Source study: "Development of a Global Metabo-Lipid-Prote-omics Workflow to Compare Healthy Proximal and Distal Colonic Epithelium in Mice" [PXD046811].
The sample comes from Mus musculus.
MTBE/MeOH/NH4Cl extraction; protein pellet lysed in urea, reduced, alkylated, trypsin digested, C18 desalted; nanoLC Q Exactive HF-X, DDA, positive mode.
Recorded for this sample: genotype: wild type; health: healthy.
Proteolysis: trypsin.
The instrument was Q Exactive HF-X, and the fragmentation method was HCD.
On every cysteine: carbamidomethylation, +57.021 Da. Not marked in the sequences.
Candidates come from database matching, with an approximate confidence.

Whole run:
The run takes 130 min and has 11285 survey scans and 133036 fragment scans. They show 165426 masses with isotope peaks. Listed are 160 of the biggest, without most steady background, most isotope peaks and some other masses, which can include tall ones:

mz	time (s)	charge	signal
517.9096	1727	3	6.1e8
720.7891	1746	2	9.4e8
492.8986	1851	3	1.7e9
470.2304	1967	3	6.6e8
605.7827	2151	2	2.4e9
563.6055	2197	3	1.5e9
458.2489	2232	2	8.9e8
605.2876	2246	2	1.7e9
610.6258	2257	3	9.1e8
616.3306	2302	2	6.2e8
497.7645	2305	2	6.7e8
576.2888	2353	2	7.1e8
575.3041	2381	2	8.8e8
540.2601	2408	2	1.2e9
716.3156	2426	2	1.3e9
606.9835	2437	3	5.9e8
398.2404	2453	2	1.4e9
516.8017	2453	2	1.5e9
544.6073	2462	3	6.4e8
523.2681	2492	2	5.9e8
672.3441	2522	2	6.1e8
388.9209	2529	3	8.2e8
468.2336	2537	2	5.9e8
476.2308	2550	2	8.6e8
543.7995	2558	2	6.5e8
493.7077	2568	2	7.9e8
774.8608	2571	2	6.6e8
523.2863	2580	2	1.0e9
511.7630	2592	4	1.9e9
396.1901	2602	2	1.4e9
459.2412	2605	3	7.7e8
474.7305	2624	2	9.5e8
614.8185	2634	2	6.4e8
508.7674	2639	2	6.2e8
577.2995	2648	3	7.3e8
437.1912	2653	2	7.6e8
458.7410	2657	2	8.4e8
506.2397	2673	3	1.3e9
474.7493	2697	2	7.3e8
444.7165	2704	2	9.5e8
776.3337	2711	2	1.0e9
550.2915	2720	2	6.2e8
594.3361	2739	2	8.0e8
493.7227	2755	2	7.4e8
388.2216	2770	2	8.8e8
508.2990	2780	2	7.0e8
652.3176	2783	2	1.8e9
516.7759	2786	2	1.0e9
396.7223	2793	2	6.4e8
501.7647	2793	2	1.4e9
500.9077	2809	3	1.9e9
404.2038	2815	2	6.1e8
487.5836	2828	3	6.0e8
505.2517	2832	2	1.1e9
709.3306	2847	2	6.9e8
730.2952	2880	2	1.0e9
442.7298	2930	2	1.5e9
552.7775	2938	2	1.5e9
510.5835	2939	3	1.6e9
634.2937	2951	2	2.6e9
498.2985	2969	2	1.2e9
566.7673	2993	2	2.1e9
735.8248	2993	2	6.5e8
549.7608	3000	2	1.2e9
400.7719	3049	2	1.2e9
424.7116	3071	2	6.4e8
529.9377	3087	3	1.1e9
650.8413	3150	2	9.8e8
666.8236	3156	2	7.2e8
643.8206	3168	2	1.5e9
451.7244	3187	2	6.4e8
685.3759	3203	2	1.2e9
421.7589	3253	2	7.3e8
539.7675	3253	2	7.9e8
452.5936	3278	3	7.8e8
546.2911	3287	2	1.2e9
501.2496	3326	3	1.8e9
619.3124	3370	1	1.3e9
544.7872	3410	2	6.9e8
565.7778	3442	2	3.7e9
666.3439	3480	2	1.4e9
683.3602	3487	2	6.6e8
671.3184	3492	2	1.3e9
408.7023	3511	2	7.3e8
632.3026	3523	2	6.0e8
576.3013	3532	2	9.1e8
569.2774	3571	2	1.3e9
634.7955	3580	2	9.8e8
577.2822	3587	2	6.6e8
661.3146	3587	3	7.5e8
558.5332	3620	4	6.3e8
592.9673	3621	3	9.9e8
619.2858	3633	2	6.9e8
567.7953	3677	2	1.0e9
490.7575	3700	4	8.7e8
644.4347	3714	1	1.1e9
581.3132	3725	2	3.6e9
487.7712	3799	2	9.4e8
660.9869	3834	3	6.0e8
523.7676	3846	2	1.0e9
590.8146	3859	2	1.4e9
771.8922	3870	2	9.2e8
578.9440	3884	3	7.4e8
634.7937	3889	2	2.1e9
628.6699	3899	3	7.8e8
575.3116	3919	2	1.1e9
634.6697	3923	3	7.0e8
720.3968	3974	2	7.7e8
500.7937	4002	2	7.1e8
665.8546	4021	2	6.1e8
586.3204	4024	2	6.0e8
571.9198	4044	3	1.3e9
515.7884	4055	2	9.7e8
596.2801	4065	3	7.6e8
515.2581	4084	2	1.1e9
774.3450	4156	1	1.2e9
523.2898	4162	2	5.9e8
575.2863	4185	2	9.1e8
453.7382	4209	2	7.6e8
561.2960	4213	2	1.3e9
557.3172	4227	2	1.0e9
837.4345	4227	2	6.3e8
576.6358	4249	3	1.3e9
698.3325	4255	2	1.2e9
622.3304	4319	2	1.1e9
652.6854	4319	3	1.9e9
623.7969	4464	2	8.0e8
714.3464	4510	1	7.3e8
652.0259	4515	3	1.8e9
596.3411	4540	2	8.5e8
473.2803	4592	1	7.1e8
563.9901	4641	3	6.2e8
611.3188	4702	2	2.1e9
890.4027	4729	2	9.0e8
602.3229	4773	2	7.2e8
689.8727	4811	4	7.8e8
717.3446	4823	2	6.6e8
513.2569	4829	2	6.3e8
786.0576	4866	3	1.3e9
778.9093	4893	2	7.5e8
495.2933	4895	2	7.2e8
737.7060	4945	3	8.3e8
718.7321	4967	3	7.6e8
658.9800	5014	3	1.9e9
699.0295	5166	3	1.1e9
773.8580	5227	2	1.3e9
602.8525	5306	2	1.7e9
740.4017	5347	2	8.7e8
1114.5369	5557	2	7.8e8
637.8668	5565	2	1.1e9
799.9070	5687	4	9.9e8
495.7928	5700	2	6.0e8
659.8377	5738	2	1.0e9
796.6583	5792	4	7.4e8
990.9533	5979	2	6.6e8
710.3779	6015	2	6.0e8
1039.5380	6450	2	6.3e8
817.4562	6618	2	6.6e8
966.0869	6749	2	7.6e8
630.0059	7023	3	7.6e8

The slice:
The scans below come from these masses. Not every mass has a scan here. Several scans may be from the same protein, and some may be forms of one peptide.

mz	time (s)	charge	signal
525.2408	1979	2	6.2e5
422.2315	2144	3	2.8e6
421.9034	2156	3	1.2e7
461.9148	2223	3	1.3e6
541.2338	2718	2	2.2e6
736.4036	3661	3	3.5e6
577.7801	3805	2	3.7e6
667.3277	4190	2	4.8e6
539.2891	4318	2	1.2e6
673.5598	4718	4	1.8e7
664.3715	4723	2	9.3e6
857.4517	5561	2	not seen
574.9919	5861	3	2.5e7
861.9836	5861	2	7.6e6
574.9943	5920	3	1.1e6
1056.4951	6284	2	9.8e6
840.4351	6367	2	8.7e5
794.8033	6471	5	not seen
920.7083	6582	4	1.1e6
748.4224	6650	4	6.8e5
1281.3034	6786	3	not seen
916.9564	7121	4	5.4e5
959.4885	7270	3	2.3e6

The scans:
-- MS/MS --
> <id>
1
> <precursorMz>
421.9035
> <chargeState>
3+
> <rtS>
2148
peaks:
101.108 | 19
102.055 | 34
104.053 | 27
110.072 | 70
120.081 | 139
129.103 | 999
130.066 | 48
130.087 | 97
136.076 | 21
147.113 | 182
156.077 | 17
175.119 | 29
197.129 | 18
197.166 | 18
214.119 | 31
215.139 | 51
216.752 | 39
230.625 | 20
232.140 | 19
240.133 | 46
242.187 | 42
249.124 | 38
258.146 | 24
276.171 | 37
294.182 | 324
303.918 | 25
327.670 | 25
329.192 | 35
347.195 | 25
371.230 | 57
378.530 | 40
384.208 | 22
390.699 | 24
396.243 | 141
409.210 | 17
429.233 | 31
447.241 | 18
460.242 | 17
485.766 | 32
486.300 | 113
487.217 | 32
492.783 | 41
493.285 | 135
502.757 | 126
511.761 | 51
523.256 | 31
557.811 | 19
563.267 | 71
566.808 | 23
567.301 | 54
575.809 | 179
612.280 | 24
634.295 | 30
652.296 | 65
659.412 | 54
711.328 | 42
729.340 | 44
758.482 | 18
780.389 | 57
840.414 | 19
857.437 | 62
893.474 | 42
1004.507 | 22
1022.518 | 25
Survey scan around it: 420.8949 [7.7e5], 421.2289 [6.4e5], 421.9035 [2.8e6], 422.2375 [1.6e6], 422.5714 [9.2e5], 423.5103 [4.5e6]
Marked peaks: 101.11 (immonium K) | 102.06 (immonium E) | 120.08 (immonium F) | 129.10 (y1-H2O) | 130.09 (y1-NH3) | 147.11 (y1) | 242.19 (b2) | 276.17 (y2-H2O) | 294.18 (y2) | 371.23 (b3) | 384.21 (y9 3+) | 390.70 (y6 2+) | 409.21 (y3) | 447.24 (y7 2+) | 485.77 (b8 2+) | 487.22 (internal KEND) | 502.76 (y8-H2O 2+) | 511.76 (y8 2+) | 523.26 (y4) | 566.81 (y9-H2O 2+) | 567.30 (y9-NH3 2+) | 575.81 (y9 2+) | 652.30 (y5) | 780.39 (y6) | 893.47 (y7) | 1004.51 (y8-H2O) | 1022.52 (y8)
Leading candidate: IKEIKENDFK, near certain, 99%
From: Asporin (Aspn, Q99MQ4)

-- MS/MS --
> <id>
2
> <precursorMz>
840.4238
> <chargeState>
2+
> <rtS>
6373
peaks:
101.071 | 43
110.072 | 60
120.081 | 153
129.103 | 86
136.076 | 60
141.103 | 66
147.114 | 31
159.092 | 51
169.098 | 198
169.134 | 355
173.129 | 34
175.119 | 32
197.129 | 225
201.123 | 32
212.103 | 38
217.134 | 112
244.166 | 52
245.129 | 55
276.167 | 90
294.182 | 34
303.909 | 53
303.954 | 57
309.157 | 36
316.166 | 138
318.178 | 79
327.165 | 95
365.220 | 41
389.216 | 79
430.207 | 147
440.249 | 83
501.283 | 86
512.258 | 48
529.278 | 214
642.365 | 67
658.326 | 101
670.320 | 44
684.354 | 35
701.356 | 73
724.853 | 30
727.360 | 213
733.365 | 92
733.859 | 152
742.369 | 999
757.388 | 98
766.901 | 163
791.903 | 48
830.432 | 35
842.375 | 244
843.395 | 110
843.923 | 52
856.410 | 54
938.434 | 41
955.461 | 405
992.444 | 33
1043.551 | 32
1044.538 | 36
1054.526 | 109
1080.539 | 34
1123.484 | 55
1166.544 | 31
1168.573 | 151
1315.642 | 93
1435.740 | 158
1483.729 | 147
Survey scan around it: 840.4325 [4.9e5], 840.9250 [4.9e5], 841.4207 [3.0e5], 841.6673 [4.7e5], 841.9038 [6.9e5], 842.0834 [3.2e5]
Marked peaks: 120.08 (immonium F) | 175.12 (y1) | 217.13 (a2) | 245.13 (b2) | 276.17 (y2) | 701.36 (y6) | 766.90 (y13 2+) | 1044.54 (y9) | 1435.74 (y12)
Leading candidate: FPPFFTLQ[Deamidated]PNVDTR, long shot, 25%
From: Vacuolar protein-sorting-associated protein 25 (Vps25, Q9CQ80), if the peptide is right

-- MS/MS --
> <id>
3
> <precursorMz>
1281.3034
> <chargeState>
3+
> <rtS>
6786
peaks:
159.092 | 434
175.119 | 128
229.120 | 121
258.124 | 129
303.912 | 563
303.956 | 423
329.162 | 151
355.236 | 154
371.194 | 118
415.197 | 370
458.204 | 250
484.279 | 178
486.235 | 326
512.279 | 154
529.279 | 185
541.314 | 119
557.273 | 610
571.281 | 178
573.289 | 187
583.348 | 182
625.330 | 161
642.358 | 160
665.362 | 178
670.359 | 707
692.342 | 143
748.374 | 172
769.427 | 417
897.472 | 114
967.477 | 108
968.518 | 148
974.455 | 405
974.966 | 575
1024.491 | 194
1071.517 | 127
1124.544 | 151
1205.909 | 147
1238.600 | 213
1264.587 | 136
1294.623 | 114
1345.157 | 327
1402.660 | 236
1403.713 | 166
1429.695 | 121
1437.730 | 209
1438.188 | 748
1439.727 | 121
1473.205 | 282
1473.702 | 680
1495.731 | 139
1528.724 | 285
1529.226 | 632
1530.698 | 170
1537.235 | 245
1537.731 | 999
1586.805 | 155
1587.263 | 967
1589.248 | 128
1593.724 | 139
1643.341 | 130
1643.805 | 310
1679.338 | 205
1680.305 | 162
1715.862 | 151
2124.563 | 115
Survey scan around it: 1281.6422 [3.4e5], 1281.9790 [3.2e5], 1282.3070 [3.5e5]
Marked peaks: 159.09 (immonium W) | 175.12 (y1) | 229.12 (b2) | 329.16 (internal WAA) | 355.24 (internal AALV) | 415.20 (b3) | 458.20 (internal EWAA) | 486.24 (b4) | 529.28 (a5) | 557.27 (b5) | 642.36 (a6) | 665.36 (y5) | 670.36 (b6) | 769.43 (b7) | 897.47 (b8) | 968.52 (b9) | 974.46 (y16 2+) | 1238.60 (b12-NH3) | 1473.21 (y26 2+) | 1473.70 (y26 2+ isotope) | 1528.72 (y27-NH3 2+) | 1529.23 (y27-NH3 2+ isotope) | 1537.24 (y27 2+) | 1586.81 (y28 2+) | 1589.25 (b29 2+) | 1593.72 (y13) | 1643.34 (y29 2+)
Leading candidate: VEWAALVQAADTLNLAEVPKEPTEGYEHDETFLR, very likely, 90%
From: Multifunctional methyltransferase subunit TRM112-like protein (Trmt112, Q9DCG9)

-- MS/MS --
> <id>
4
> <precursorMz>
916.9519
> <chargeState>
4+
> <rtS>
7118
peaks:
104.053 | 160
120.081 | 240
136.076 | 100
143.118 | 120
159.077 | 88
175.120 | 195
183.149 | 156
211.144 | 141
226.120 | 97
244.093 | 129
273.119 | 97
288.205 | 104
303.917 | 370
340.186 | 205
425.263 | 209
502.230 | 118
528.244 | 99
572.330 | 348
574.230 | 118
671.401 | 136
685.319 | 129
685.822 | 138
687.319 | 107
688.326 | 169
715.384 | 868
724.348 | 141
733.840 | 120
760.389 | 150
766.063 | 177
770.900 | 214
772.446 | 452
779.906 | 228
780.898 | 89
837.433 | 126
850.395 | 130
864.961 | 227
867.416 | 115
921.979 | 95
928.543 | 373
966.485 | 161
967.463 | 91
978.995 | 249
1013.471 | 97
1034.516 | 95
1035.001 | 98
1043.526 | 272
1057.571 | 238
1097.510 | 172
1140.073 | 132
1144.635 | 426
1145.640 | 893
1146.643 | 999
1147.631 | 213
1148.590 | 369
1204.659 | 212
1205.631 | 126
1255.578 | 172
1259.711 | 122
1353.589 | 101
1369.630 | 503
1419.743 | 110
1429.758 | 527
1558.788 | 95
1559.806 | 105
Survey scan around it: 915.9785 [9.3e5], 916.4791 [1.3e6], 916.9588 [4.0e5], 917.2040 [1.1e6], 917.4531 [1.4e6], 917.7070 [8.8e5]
Marked peaks: 104.05 (immonium M) | 120.08 (immonium F) | 159.08 (internal SA) | 175.12 (y1) | 183.15 (internal PL-CO) | 211.14 (internal PL) | 226.12 (internal PGA) | 244.09 (internal EN) | 273.12 (internal SAN) | 288.21 (y2) | 340.19 (internal PLE) | 425.26 (y3) | 502.23 (internal PGAFE) | 572.33 (y4) | 671.40 (y5) | 685.32 (b13 2+) | 685.82 (b13 2+ isotope) | 715.38 (y13 2+) | 724.35 (b7) | 733.84 (b14 2+) | 766.06 (y21 3+) | 770.90 (y14-H2O 2+) | 772.45 (y6) | 779.91 (y14 2+) | 837.43 (b8) | 864.96 (y16 2+) | 921.98 (y17 2+) | 928.54 (y8) | 966.49 (b9) | 979.00 (y18 2+) | 1034.52 (y19-H2O 2+) | 1035.00 (y19-NH3 2+) | 1043.53 (y19 2+) | 1057.57 (y9) | 1097.51 (b10) | 1140.07 (y21-NH3 2+) | 1148.59 (y21 2+) | 1204.66 (y10) | 1205.63 (y22 2+) | 1255.58 (b12) | 1369.63 (b13) | 1429.76 (y13) | 1558.79 (y14)
Leading candidate: GMN[Deamidated]ALHVLEMSANPLENNGIEPGAFEGVTVFHIR, very likely, 90%
From: Asporin (Aspn, Q99MQ4)

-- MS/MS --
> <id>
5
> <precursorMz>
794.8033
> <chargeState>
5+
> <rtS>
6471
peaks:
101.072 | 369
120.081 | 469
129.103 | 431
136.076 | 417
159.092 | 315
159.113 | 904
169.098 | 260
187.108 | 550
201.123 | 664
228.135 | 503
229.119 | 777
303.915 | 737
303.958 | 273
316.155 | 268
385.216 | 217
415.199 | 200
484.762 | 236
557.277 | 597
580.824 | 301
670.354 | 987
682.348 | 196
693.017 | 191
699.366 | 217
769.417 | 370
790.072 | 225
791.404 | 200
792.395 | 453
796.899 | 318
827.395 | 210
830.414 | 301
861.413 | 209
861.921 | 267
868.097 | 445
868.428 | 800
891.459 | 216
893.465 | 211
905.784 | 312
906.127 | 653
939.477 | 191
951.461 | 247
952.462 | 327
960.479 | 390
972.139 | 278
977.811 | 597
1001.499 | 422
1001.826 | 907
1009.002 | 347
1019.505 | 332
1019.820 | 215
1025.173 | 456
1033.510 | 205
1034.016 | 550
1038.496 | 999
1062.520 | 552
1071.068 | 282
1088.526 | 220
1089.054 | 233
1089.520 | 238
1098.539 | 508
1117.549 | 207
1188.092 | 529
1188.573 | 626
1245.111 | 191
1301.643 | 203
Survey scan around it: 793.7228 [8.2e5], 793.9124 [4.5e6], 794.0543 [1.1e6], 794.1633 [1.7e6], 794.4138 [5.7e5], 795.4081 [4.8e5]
Compared with scan 3, this peptide measures about 128.09 Da heavier. Shared peaks include scan 3's b2, b3, b5, b6 and b7. Shifted by that mass, divided by the ion's charge: that scan's y16 2+ to 1038.50 (y17 2+ here).
Marked peaks: 101.07 (immonium Q) | 120.08 (immonium F) | 129.10 (y1-H2O) | 136.08 (immonium Y) | 159.09 (immonium W) | 201.12 (a2) | 229.12 (b2) | 415.20 (b3) | 557.28 (b5) | 670.35 (b6) | 769.42 (b7) | 791.40 (precursor-NH3 5+) | 792.40 (y20 3+) | 861.41 (y14 2+) | 861.92 (y14 2+ isotope) | 868.10 (y22 3+) | 868.43 (y22 3+ isotope) | 891.46 (y7-NH3) | 905.78 (y23 3+) | 939.48 (y24 3+) | 977.81 (y25 3+) | 1001.50 (y26 3+) | 1001.83 (y26 3+ isotope) | 1025.17 (y27 3+) | 1038.50 (y17 2+) | 1188.09 (y20 2+) | 1301.64 (y22 2+)
Leading candidate: VEWAALVQAADTLNLAEVPKEPTEGYEHDETFLRK, very likely, 90%
From: Multifunctional methyltransferase subunit TRM112-like protein (Trmt112, Q9DCG9)

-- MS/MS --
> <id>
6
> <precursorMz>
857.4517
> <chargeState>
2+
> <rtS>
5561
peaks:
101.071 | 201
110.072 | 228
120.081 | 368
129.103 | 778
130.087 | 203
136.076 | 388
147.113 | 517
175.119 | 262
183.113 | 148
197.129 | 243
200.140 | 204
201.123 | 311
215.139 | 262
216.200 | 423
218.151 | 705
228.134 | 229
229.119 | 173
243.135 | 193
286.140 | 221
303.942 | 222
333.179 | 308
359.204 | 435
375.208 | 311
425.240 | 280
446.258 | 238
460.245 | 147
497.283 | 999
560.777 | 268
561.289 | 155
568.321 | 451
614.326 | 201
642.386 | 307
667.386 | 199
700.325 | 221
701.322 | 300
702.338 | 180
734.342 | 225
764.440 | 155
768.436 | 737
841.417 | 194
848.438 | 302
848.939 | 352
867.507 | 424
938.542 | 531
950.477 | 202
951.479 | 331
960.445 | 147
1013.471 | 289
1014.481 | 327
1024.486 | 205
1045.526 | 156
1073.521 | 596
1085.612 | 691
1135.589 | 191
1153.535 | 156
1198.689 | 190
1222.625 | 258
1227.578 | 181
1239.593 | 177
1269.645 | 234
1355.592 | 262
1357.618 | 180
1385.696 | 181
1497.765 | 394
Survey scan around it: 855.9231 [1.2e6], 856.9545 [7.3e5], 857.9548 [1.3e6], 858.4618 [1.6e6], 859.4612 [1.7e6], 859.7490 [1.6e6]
Marked peaks: 120.08 (immonium F) | 129.10 (y1-H2O) | 130.09 (y1-NH3) | 136.08 (immonium Y) | 147.11 (y1) | 375.21 (y3) | 848.44 (precursor-H2O 2+) | 848.94 (precursor-NH3 2+) | 951.48 (y8) | 1135.59 (y10) | 1222.63 (y11) | 1385.70 (y12)
Leading candidate: KSLYSAISLFN[Deamidated]NPMK, long shot, 35%; or KSLYSAISLFNN[Deamidated]PMK, long shot, 25%
From: Asporin (Aspn, Q99MQ4), if the peptide is right

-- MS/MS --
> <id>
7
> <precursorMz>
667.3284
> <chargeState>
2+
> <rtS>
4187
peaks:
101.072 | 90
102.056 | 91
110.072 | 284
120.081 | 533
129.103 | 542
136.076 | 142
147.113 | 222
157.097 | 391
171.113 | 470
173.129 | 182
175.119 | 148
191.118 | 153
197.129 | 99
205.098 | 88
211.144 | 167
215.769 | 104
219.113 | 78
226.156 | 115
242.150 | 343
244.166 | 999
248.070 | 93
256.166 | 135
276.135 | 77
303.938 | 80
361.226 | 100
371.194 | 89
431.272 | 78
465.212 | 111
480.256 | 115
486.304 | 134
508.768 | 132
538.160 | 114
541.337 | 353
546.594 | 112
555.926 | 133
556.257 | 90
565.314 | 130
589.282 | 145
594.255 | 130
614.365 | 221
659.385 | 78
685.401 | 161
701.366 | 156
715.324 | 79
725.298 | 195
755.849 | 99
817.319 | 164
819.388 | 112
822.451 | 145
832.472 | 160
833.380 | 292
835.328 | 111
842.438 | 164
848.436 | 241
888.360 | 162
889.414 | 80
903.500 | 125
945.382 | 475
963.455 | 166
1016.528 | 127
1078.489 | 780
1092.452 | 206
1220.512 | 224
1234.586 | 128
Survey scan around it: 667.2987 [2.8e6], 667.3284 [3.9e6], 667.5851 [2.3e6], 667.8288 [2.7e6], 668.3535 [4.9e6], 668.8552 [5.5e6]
Marked peaks: 120.08 (immonium F) | 129.10 (a2) | 147.11 (y1) | 157.10 (b2) | 226.16 (y2-H2O) | 244.17 (y2) | 256.17 (b3) | 371.19 (b4) | 538.16 (internal N[Deamidated]DFC) | 541.34 (y5) | 589.28 (y10 2+) | 701.37 (y6) | 848.44 (y7) | 963.46 (y8) | 1078.49 (y9) | 1234.59 (y11)
Leading candidate: VGVN[Deamidated]DFCPTVPK, near certain, 99%
From: Asporin (Aspn, Q99MQ4)

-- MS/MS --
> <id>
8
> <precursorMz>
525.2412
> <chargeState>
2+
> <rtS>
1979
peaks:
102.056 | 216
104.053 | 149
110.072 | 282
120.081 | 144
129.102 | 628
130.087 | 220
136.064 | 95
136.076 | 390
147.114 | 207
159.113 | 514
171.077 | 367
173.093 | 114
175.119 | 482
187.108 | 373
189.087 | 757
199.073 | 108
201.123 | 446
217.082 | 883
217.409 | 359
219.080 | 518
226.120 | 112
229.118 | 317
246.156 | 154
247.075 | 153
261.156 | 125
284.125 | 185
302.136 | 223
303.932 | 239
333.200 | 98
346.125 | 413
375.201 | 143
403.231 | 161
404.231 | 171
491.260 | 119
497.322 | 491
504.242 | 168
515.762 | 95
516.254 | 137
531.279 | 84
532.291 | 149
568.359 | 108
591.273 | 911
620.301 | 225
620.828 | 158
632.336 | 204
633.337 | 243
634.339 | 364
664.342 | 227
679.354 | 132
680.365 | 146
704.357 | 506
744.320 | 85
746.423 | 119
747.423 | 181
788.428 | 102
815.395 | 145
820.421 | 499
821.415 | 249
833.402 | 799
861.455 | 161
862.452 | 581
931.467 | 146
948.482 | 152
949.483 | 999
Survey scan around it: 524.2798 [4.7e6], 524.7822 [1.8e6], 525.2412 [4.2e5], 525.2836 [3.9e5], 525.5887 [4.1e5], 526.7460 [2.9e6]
Marked peaks: 102.06 (immonium E) | 175.12 (y1) | 189.09 (a2) | 199.07 (b2-H2O) | 217.08 (b2) | 346.13 (b3) | 375.20 (y3) | 504.24 (y4) | 591.27 (y5) | 704.36 (y6) | 815.40 (y7-H2O) | 833.40 (y7)
Leading candidate: SEELSEAER, likely, 75%; or TDELSEEAR, long shot, 15%

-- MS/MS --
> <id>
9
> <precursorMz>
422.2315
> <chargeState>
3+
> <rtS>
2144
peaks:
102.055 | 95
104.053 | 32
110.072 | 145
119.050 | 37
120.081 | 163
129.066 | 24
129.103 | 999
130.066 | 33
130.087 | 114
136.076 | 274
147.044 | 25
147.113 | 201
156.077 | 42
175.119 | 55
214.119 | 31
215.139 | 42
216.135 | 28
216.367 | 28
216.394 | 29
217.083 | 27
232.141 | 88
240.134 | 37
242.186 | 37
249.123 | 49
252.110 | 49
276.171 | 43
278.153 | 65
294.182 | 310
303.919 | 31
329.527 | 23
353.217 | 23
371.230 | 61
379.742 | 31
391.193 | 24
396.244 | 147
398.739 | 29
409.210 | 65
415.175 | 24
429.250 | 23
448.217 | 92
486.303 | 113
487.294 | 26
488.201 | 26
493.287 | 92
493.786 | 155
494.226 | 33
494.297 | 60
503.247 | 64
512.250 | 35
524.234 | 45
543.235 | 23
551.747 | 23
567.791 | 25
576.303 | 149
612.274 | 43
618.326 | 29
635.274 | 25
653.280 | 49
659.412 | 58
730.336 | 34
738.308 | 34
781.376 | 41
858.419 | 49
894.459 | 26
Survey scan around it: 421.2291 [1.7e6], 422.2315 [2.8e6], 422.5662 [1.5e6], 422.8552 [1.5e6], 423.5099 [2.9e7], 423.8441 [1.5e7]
Relative to scan 1, this peptide measures about 0.98 Da heavier. Recurring here: that scan's b2, b3, y1, y2 and y3. Moved by the same mass, divided by the ion's charge: scan 1's y4 to 524.23, y5 to 653.28, y6 to 781.38, y6 2+ to 391.19, y7 to 894.46.
Marked peaks: 102.06 (immonium E) | 120.08 (immonium F) | 129.10 (y1-H2O) | 130.09 (y1-NH3) | 147.11 (y1) | 242.19 (b2) | 276.17 (y2-H2O) | 294.18 (y2) | 353.22 (b3-H2O) | 371.23 (b3) | 391.19 (y6 2+) | 409.21 (y3) | 488.20 (internal KEN[Deamidated]D) | 503.25 (y8-H2O 2+) | 512.25 (y8 2+) | 524.23 (y4) | 567.79 (y9-NH3 2+) | 576.30 (y9 2+) | 635.27 (y5-H2O) | 653.28 (y5) | 781.38 (y6) | 894.46 (y7)
Leading candidate: IKEIKEN[Deamidated]DFK, near certain, 99%
From: Asporin (Aspn, Q99MQ4)

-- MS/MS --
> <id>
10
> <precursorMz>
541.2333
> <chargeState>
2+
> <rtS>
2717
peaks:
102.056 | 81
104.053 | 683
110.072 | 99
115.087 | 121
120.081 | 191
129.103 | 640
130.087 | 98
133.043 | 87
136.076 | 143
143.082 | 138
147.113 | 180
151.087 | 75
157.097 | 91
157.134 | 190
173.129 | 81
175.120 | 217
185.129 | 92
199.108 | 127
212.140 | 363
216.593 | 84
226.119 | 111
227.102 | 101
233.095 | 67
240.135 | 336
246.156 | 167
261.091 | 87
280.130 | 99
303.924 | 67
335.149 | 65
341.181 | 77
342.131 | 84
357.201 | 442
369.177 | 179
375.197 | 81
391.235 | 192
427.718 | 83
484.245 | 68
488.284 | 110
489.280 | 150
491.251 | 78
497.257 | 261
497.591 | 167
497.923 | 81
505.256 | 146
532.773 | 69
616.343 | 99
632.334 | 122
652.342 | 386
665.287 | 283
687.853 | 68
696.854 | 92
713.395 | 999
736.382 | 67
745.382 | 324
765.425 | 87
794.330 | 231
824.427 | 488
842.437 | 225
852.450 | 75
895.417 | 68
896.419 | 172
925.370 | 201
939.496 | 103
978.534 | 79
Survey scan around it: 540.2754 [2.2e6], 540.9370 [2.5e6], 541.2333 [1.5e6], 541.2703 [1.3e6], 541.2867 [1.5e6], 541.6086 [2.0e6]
Marked peaks: 102.06 (immonium E) | 104.05 (immonium M) | 129.10 (a2) | 133.04 (immonium C(cam)) | 157.10 (b2) | 175.12 (y1) | 335.15 (y2) | 505.26 (y4) | 665.29 (y5) | 794.33 (y6) | 925.37 (y7)
Leading candidate: GVMECGICR, near certain, 99%
From: Integrin beta-2 (Itgb2, P11835)

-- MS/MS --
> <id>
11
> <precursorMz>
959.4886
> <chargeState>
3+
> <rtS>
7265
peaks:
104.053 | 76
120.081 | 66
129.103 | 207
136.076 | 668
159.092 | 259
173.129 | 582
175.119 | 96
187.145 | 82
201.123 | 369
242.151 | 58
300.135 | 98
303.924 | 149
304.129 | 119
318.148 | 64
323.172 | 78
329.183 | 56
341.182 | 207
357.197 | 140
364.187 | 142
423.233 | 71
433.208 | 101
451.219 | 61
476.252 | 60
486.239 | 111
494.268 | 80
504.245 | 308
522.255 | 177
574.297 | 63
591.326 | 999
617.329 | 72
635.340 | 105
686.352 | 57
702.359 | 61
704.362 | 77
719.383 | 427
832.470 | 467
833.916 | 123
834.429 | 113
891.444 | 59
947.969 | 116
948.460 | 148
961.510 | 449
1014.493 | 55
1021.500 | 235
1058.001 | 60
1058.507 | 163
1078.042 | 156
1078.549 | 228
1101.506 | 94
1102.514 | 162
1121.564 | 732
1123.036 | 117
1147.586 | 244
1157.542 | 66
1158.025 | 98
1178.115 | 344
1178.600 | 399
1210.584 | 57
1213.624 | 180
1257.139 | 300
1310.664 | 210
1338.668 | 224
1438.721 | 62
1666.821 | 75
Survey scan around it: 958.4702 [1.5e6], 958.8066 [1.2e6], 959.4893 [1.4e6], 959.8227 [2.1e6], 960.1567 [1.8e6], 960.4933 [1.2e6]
Marked peaks: 104.05 (immonium M) | 120.08 (immonium F) | 136.08 (immonium Y) | 159.09 (immonium W) | 173.13 (a2) | 175.12 (y1) | 201.12 (b2) | 242.15 (internal IQ) | 357.20 (internal PMK) | 364.19 (b3) | 423.23 (y3) | 433.21 (b4-H2O) | 451.22 (b4) | 494.27 (y4) | 504.25 (b5-H2O) | 522.26 (b5) | 574.30 (y9 2+) | 591.33 (y5) | 617.33 (b6-H2O) | 635.34 (b6) | 702.36 (y6-NH3) | 704.36 (b7-H2O) | 719.38 (y6) | 832.47 (y7) | 833.92 (y13 2+) | 947.97 (y15 2+) | 961.51 (y8) | 1014.49 (b17-NH3 2+) | 1021.50 (y16 2+) | 1078.04 (y17 2+) | 1078.55 (b10-H2O) | 1121.56 (y18 2+) | 1147.59 (y9) | 1178.12 (y19 2+) | 1213.62 (y20 2+) | 1257.14 (y21 2+) | 1310.66 (y10) | 1338.67 (y22 2+) | 1438.72 (b13) | 1666.82 (y13)
Leading candidate: SLYSAISLFNNPMKYWEIQPATFR, near certain, 99%
From: Asporin (Aspn, Q99MQ4)

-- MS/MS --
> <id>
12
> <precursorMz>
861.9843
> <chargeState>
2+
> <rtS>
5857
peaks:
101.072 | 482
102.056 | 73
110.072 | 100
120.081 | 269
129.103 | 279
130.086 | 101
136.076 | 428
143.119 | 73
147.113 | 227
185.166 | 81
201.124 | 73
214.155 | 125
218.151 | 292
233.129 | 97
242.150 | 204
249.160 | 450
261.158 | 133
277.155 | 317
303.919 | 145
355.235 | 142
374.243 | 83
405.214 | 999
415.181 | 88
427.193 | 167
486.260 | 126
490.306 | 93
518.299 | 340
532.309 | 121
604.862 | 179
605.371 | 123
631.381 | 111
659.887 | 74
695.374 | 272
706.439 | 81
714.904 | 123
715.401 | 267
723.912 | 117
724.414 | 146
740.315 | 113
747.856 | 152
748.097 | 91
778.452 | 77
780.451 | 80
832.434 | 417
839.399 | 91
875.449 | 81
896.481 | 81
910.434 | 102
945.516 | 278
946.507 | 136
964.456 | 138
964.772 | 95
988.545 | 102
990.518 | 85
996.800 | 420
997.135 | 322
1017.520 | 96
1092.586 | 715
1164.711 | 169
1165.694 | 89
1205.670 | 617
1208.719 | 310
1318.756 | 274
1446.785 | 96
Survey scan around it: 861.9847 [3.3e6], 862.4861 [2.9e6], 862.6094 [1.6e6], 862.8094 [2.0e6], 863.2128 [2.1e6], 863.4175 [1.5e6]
Marked peaks: 101.07 (immonium Q) | 110.07 (immonium H) | 120.08 (immonium F) | 129.10 (y1-H2O) | 130.09 (y1-NH3) | 136.08 (immonium Y) | 147.11 (y1) | 201.12 (y2-NH3) | 214.16 (internal LQ-CO) | 218.15 (y2) | 242.15 (internal LQ) | 249.16 (a2) | 277.16 (b2) | 355.24 (internal LQI) | 405.21 (b3) | 490.31 (a4) | 518.30 (b4) | 532.31 (y5) | 631.38 (b5) | 659.89 (y11 2+) | 695.37 (y6) | 714.90 (y12-H2O 2+) | 715.40 (y12-NH3 2+) | 723.91 (y12 2+) | 724.41 (y12 2+ isotope) | 778.45 (b6) | 780.45 (y13 2+) | 832.43 (y7) | 945.52 (y8) | 1092.59 (y9) | 1205.67 (y10) | 1318.76 (y11)
Leading candidate: YLQIIFLHYNSIAK, near certain, 99%
From: Asporin (Aspn, Q99MQ4)
Looks chimeric with: IEDGVPQHLVLFLGGK (2+), giving 261.16 (y3) | 374.24 (y4) | 415.18 (b4) | 1208.72 (y11)

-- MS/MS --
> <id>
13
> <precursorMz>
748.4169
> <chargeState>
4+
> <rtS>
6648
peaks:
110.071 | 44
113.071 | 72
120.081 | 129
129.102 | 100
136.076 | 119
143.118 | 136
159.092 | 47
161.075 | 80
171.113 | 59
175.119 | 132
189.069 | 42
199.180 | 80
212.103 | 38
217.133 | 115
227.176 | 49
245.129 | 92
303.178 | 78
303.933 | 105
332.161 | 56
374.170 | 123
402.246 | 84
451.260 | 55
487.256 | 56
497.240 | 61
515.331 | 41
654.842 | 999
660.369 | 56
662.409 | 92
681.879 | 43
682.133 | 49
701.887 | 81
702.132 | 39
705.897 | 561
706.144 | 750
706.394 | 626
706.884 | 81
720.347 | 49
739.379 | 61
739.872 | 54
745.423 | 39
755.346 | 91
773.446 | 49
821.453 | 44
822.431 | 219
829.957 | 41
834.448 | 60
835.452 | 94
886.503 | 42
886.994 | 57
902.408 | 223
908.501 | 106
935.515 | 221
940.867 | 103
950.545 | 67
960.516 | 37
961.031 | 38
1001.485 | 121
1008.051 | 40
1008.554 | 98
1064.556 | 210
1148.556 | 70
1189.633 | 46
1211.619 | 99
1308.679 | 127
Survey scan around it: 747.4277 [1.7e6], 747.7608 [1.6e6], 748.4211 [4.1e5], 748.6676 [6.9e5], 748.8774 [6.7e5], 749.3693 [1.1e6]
Marked peaks: 110.07 (immonium H) | 120.08 (immonium F) | 143.12 (a2) | 171.11 (b2) | 175.12 (y1) | 660.37 (y5) | 705.90 (y24 4+) | 706.14 (y24 4+ isotope) | 706.39 (y24 4+ 2nd isotope) | 773.45 (y6) | 908.50 (y23 3+) | 940.87 (y24 3+) | 960.52 (y16 2+) | 1189.63 (y10)
Leading candidate: GLPPTLLELHLDFNKISTVELEDLKR, very likely, 90%
From: Asporin (Aspn, Q99MQ4)
Looks chimeric with: GMPFELCFLVQR (2+), giving 189.07 (b2) | 303.18 (y2) | 402.25 (y3) | 515.33 (y4) | 822.43 (y6) | 935.52 (y7) | 1064.56 (y8) | 1211.62 (y9) | 1308.68 (y10)

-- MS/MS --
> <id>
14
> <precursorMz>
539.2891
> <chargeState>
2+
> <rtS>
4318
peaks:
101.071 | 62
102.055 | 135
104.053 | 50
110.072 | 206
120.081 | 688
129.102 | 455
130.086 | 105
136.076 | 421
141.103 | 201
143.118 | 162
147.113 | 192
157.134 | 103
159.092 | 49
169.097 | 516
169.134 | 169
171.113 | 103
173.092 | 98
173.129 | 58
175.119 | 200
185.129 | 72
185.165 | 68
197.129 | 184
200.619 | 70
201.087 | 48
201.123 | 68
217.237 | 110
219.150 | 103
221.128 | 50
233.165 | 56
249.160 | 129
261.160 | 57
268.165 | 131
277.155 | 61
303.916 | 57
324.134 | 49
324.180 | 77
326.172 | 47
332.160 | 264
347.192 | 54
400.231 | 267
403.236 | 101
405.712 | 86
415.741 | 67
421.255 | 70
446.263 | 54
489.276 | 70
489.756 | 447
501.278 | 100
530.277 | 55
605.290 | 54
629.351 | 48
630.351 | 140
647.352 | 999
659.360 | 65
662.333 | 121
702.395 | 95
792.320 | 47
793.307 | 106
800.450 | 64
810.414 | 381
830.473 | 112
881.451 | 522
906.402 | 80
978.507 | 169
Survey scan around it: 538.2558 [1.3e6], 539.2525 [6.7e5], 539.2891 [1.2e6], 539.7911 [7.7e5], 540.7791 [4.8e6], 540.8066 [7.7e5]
Marked peaks: 102.06 (immonium E) | 120.08 (immonium F) | 136.08 (immonium Y) | 141.10 (internal PA-CO) | 169.10 (internal PA) | 169.13 (a2) | 175.12 (y1) | 197.13 (b2) | 268.17 (b3) | 324.18 (y5 2+) | 326.17 (internal PEV) | 332.16 (internal PAY) | 405.71 (y6 2+) | 421.26 (y3) | 489.76 (y8 2+) | 647.35 (y5) | 810.41 (y6) | 881.45 (y7) | 978.51 (y8)
Leading candidate: VPAYPEVFR, near certain, 99%
From: Pleckstrin homology domain-containing family A member 6 (Plekha6, Q7TQG1)

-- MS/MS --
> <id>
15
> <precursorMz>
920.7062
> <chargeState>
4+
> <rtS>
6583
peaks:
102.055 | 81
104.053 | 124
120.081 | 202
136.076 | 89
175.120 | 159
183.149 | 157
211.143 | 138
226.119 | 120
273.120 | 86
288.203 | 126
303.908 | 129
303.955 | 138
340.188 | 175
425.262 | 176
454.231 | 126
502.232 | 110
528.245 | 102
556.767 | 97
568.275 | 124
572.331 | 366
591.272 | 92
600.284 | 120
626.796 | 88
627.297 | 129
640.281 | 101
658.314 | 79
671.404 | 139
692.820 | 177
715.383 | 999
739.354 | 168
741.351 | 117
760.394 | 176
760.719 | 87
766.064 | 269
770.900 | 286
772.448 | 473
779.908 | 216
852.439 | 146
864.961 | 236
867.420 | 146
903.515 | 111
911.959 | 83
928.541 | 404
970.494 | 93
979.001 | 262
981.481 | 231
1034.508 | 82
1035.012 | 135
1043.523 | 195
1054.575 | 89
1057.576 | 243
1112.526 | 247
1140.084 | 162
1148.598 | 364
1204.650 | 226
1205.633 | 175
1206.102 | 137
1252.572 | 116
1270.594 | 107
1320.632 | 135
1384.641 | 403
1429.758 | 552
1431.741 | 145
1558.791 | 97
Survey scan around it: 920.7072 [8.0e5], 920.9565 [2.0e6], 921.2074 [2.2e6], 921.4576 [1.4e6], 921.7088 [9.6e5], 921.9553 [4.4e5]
Compared with scan 4, this peptide measures about 15.02 Da heavier. Recurring here: that scan's y14, y14 2+, y16 2+, y18 2+, y19 2+, y21 2+, y21 3+ and y22 2+. Moved by the same mass: scan 4's b7 to 739.35, b8 to 852.44, b9 to 981.48, b10 to 1112.53, b12 to 1270.59.
Marked peaks: 102.06 (immonium E) | 104.05 (immonium M) | 120.08 (immonium F) | 175.12 (y1) | 183.15 (internal PL-CO) | 211.14 (internal PL) | 226.12 (internal PGA) | 273.12 (internal SAN) | 288.20 (y2) | 340.19 (internal PLE) | 425.26 (y3) | 454.23 (internal NPLE) | 502.23 (internal PGAFE) | 556.77 (b10 2+) | 568.28 (internal PLENN) | 572.33 (y4) | 591.27 (b11-H2O 2+) | 600.28 (b11 2+) | 626.80 (b12-H2O 2+) | 627.30 (b12-NH3 2+) | 640.28 (b6) | 671.40 (y5) | 692.82 (b13 2+) | 715.38 (y13 2+) | 739.35 (b7) | 741.35 (b14 2+) | 766.06 (y21 3+) | 770.90 (y14-H2O 2+) | 772.45 (y6) | 779.91 (y14 2+) | 852.44 (b8) | 864.96 (y16 2+) | 928.54 (y8) | 970.49 (y18-NH3 2+) | 979.00 (y18 2+) | 981.48 (b9) | 1034.51 (y19-H2O 2+) | 1035.01 (y19-NH3 2+) | 1043.52 (y19 2+) | 1057.58 (y9) | 1112.53 (b10) | 1140.08 (y21-NH3 2+) | 1148.60 (y21 2+) | 1204.65 (y10) | 1205.63 (y22 2+) | 1252.57 (b12-H2O) | 1270.59 (b12) | 1320.63 (b13-CH4SO) | 1384.64 (b13) | 1429.76 (y13) | 1558.79 (y14)
Leading candidate: GM[Oxidation]NALHVLEMSANPLENNGIEPGAFEGVTVFHIR, near certain, 99%
From: Asporin (Aspn, Q99MQ4)

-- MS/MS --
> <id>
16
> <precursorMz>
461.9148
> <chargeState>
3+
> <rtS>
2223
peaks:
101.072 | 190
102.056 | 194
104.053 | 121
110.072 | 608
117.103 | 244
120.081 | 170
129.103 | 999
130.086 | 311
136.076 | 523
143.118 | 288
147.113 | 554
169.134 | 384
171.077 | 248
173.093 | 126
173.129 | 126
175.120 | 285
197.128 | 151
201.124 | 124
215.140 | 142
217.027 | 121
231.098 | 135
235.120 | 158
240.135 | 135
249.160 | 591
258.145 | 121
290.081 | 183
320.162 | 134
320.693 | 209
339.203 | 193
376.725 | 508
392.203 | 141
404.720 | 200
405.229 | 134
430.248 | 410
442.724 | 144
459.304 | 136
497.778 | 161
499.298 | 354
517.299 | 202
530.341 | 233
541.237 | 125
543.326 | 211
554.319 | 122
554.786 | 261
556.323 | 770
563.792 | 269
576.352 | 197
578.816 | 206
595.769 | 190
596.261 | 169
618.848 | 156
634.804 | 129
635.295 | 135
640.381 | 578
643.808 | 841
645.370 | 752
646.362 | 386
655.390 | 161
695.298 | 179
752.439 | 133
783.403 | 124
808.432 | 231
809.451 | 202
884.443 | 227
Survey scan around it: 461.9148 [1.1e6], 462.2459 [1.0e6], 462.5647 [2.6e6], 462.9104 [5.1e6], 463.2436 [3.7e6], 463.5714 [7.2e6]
Marked peaks: 101.07 (immonium Q) | 175.12 (y1) | 320.16 (b6-H2O 2+) | 320.69 (y6 2+) | 543.33 (y5) | 640.38 (y6)
Leading candidate: KDPSQTSPLGTPR, very likely, 90%
From: Pleckstrin homology domain-containing family A member 6 (Plekha6, Q7TQG1)

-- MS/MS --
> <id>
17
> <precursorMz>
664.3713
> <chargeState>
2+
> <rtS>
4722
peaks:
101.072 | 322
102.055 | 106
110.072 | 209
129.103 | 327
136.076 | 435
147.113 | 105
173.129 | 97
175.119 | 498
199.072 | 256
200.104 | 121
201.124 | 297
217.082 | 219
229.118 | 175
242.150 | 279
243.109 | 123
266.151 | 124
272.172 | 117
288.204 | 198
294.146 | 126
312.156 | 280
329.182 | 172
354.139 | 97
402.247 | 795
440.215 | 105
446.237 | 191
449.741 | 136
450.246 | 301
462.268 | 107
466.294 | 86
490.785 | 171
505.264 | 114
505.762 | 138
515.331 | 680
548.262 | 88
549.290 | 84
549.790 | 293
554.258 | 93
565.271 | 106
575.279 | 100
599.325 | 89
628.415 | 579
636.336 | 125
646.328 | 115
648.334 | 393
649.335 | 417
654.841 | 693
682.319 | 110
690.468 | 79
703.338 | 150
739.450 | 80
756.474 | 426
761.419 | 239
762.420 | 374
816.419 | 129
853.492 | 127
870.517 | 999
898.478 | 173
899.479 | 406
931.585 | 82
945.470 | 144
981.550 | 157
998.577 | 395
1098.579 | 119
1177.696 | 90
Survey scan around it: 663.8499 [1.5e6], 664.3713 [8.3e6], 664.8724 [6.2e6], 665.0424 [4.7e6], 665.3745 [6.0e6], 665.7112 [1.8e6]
Marked peaks: 101.07 (immonium Q) | 102.06 (a1) | 173.13 (internal SL-CO) | 175.12 (y1) | 199.07 (b2-H2O) | 201.12 (internal SL) | 217.08 (b2) | 242.15 (internal LQ) | 243.11 (internal QN) | 288.20 (y2) | 312.16 (b3-H2O) | 329.18 (internal SLQ) | 402.25 (y3) | 440.22 (b4-H2O) | 515.33 (y4) | 554.26 (b5-H2O) | 628.42 (y5) | 682.32 (b6-H2O) | 739.45 (y6-NH3) | 756.47 (y6) | 853.49 (y7-NH3) | 870.52 (y7) | 981.55 (y8-NH3) | 998.58 (y8)
Leading candidate: ESLQNQLINIR, near certain, 99%
From: Pleckstrin homology domain-containing family A member 6 (Plekha6, Q7TQG1)

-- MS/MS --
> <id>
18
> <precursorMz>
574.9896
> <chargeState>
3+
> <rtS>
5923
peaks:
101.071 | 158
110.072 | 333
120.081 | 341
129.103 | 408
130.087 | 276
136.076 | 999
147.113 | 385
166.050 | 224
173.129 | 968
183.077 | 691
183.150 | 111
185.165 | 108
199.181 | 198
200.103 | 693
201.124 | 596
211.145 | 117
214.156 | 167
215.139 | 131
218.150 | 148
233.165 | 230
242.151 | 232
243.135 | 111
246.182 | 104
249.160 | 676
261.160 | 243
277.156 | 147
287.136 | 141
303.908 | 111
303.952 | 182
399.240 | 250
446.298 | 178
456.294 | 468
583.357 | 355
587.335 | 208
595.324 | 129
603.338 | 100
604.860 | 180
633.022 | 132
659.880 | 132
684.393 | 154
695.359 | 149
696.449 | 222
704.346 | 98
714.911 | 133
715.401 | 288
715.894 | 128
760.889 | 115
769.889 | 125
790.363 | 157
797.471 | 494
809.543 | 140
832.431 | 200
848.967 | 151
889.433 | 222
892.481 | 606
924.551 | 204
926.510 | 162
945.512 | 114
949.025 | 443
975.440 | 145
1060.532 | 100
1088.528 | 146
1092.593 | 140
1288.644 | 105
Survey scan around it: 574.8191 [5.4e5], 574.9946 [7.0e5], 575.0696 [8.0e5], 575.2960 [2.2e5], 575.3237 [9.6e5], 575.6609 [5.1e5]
The same neutral mass as scan 12, at another charge. Recurring here: that scan's b2, y1, y2, y7, y8, y9 and y11 2+.
Marked peaks: 101.07 (immonium Q) | 110.07 (immonium H) | 120.08 (immonium F) | 129.10 (y1-H2O) | 130.09 (y1-NH3) | 136.08 (immonium Y) | 147.11 (y1) | 201.12 (y2-NH3) | 218.15 (y2) | 249.16 (a2) | 277.16 (b2) | 587.34 (b9-H2O 2+) | 603.34 (y10 2+) | 659.88 (y11 2+) | 714.91 (y12-H2O 2+) | 715.40 (y12-NH3 2+) | 832.43 (y7) | 945.51 (y8) | 1092.59 (y9)
Leading candidate: YLQIIFLHYNSIAK, near certain, 99%
From: Asporin (Aspn, Q99MQ4)
Looks chimeric with: AQSLLSTDREASIDILHSIVK (4+), giving 200.10 (b2) | 246.18 (y2) | 287.14 (b3) | 446.30 (y4) | 583.36 (y5) | 924.55 (y8)

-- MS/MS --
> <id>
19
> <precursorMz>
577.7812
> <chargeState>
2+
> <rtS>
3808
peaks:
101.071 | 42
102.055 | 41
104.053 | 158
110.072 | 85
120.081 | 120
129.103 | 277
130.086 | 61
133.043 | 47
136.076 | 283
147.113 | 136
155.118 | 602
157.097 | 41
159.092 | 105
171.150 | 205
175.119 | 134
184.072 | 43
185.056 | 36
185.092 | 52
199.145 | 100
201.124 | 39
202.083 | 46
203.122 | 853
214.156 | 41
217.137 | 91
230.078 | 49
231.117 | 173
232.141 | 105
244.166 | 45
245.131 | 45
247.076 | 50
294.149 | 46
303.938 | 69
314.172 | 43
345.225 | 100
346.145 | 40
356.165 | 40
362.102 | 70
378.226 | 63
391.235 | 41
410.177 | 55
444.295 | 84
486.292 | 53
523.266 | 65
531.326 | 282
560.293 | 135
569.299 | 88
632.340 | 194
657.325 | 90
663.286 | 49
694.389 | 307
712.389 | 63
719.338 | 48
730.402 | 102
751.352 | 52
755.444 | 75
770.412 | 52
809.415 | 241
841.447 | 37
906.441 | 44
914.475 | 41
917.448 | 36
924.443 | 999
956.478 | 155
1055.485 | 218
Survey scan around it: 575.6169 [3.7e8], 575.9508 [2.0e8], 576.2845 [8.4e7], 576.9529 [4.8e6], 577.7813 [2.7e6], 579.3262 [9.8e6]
Marked peaks: 104.05 (immonium M) | 136.08 (immonium Y) | 175.12 (y1) | 203.12 (a2) | 231.12 (b2) | 232.14 (y2) | 247.08 (internal MD) | 345.23 (y3) | 346.15 (b3) | 362.10 (internal MDD) | 444.30 (y4) | 531.33 (y5) | 694.39 (y6) | 809.42 (y7) | 906.44 (y8-H2O) | 924.44 (y8) | 1055.49 (y9)
Leading candidate: VMDDYSVIGR, near certain, 99%
From: Selenocysteine-specific elongation factor (Eefsec, Q9JHW4)

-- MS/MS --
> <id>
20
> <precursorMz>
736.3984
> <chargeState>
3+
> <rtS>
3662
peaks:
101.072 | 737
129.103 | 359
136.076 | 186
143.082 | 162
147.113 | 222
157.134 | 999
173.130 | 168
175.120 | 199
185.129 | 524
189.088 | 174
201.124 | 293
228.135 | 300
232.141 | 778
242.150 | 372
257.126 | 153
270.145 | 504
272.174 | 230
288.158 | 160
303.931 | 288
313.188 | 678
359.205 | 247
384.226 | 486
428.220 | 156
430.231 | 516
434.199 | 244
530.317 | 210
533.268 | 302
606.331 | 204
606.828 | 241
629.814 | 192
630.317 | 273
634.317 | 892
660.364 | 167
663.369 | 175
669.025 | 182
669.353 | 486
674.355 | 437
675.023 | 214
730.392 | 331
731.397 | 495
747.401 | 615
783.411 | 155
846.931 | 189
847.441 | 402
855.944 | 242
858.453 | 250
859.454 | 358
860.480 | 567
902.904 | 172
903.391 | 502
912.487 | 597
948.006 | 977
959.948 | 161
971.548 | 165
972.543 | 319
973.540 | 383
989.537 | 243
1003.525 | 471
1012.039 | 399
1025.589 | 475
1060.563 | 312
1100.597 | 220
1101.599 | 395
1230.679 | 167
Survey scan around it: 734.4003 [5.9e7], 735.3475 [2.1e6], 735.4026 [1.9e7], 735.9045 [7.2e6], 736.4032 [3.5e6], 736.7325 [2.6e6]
Marked peaks: 101.07 (immonium Q) | 157.13 (a2) | 173.13 (internal TV-CO) | 175.12 (y1) | 185.13 (b2) | 201.12 (internal TV) | 232.14 (y2) | 242.15 (internal LQ) | 257.13 (internal QQ) | 270.15 (internal TVS-H2O) | 288.16 (internal TVS) | 313.19 (b3) | 384.23 (b4) | 434.20 (y4) | 533.27 (y5) | 634.32 (y6) | 663.37 (y12 2+) | 674.36 (b12 2+) | 675.02 (y18 3+) | 730.39 (precursor-H2O 3+) | 747.40 (y7) | 846.93 (y15-H2O 2+) | 855.94 (y15 2+) | 860.48 (y8) | 912.49 (y16 2+) | 948.01 (y17 2+) | 989.54 (y9) | 1003.53 (y18-NH3 2+) | 1012.04 (y18 2+) | 1060.56 (y10)
Leading candidate: ALQALQQEHKAEIITVSDGR, near certain, 99%
From: Vacuolar protein-sorting-associated protein 25 (Vps25, Q9CQ80)

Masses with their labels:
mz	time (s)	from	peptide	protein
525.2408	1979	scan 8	SEELSEAER (uncertain)	-
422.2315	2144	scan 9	IKEIKEN[Deamidated]DFK	Aspn
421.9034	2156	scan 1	IKEIKENDFK	Aspn
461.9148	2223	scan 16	KDPSQTSPLGTPR	Plekha6
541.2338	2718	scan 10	GVMECGICR	Itgb2
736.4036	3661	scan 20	ALQALQQEHKAEIITVSDGR	Vps25
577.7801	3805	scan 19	VMDDYSVIGR	Eefsec
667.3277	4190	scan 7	VGVN[Deamidated]DFCPTVPK	Aspn
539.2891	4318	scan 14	VPAYPEVFR	Plekha6
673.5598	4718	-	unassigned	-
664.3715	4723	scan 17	ESLQNQLINIR	Plekha6
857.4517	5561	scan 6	KSLYSAISLFN[Deamidated]NPMK (only a guess)	Aspn, if the peptide is right
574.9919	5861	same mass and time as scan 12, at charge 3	YLQIIFLHYNSIAK	Aspn
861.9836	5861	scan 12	YLQIIFLHYNSIAK	Aspn
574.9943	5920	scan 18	YLQIIFLHYNSIAK	Aspn
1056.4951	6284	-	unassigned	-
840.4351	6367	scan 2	FPPFFTLQ[Deamidated]PNVDTR (only a guess)	Vps25, if the peptide is right
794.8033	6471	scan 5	VEWAALVQAADTLNLAEVPKEPTEGYEHDETFLRK	Trmt112
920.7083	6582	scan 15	GM[Oxidation]NALHVLEMSANPLENNGIEPGAFEGVTVFHIR	Aspn
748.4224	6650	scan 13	GLPPTLLELHLDFNKISTVELEDLKR	Aspn
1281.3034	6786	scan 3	VEWAALVQAADTLNLAEVPKEPTEGYEHDETFLR	Trmt112
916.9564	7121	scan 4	GMN[Deamidated]ALHVLEMSANPLENNGIEPGAFEGVTVFHIR	Aspn
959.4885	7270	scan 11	SLYSAISLFNNPMKYWEIQPATFR	Aspn

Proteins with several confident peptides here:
- Scans 1, 4, 7, 9, 11, 12, 13, 15 and 18: 6 peptides of Asporin (Aspn, Q99MQ4). These scans cover residues 107-116, 186-219, 231-256, 306-331 and 335-358 of its 373 residues. Scan 6 may belong here too.
- Scans 3 and 5: 2 peptides of Multifunctional methyltransferase subunit TRM112-like protein (Trmt112, Q9DCG9). These scans cover residues 49-83 of its 125 residues.
- Scans 14, 16 and 17: 3 peptides of Pleckstrin homology domain-containing family A member 6 (Plekha6, Q7TQG1). These scans cover residues 583-591, 664-674 and 858-870 of its 1173 residues.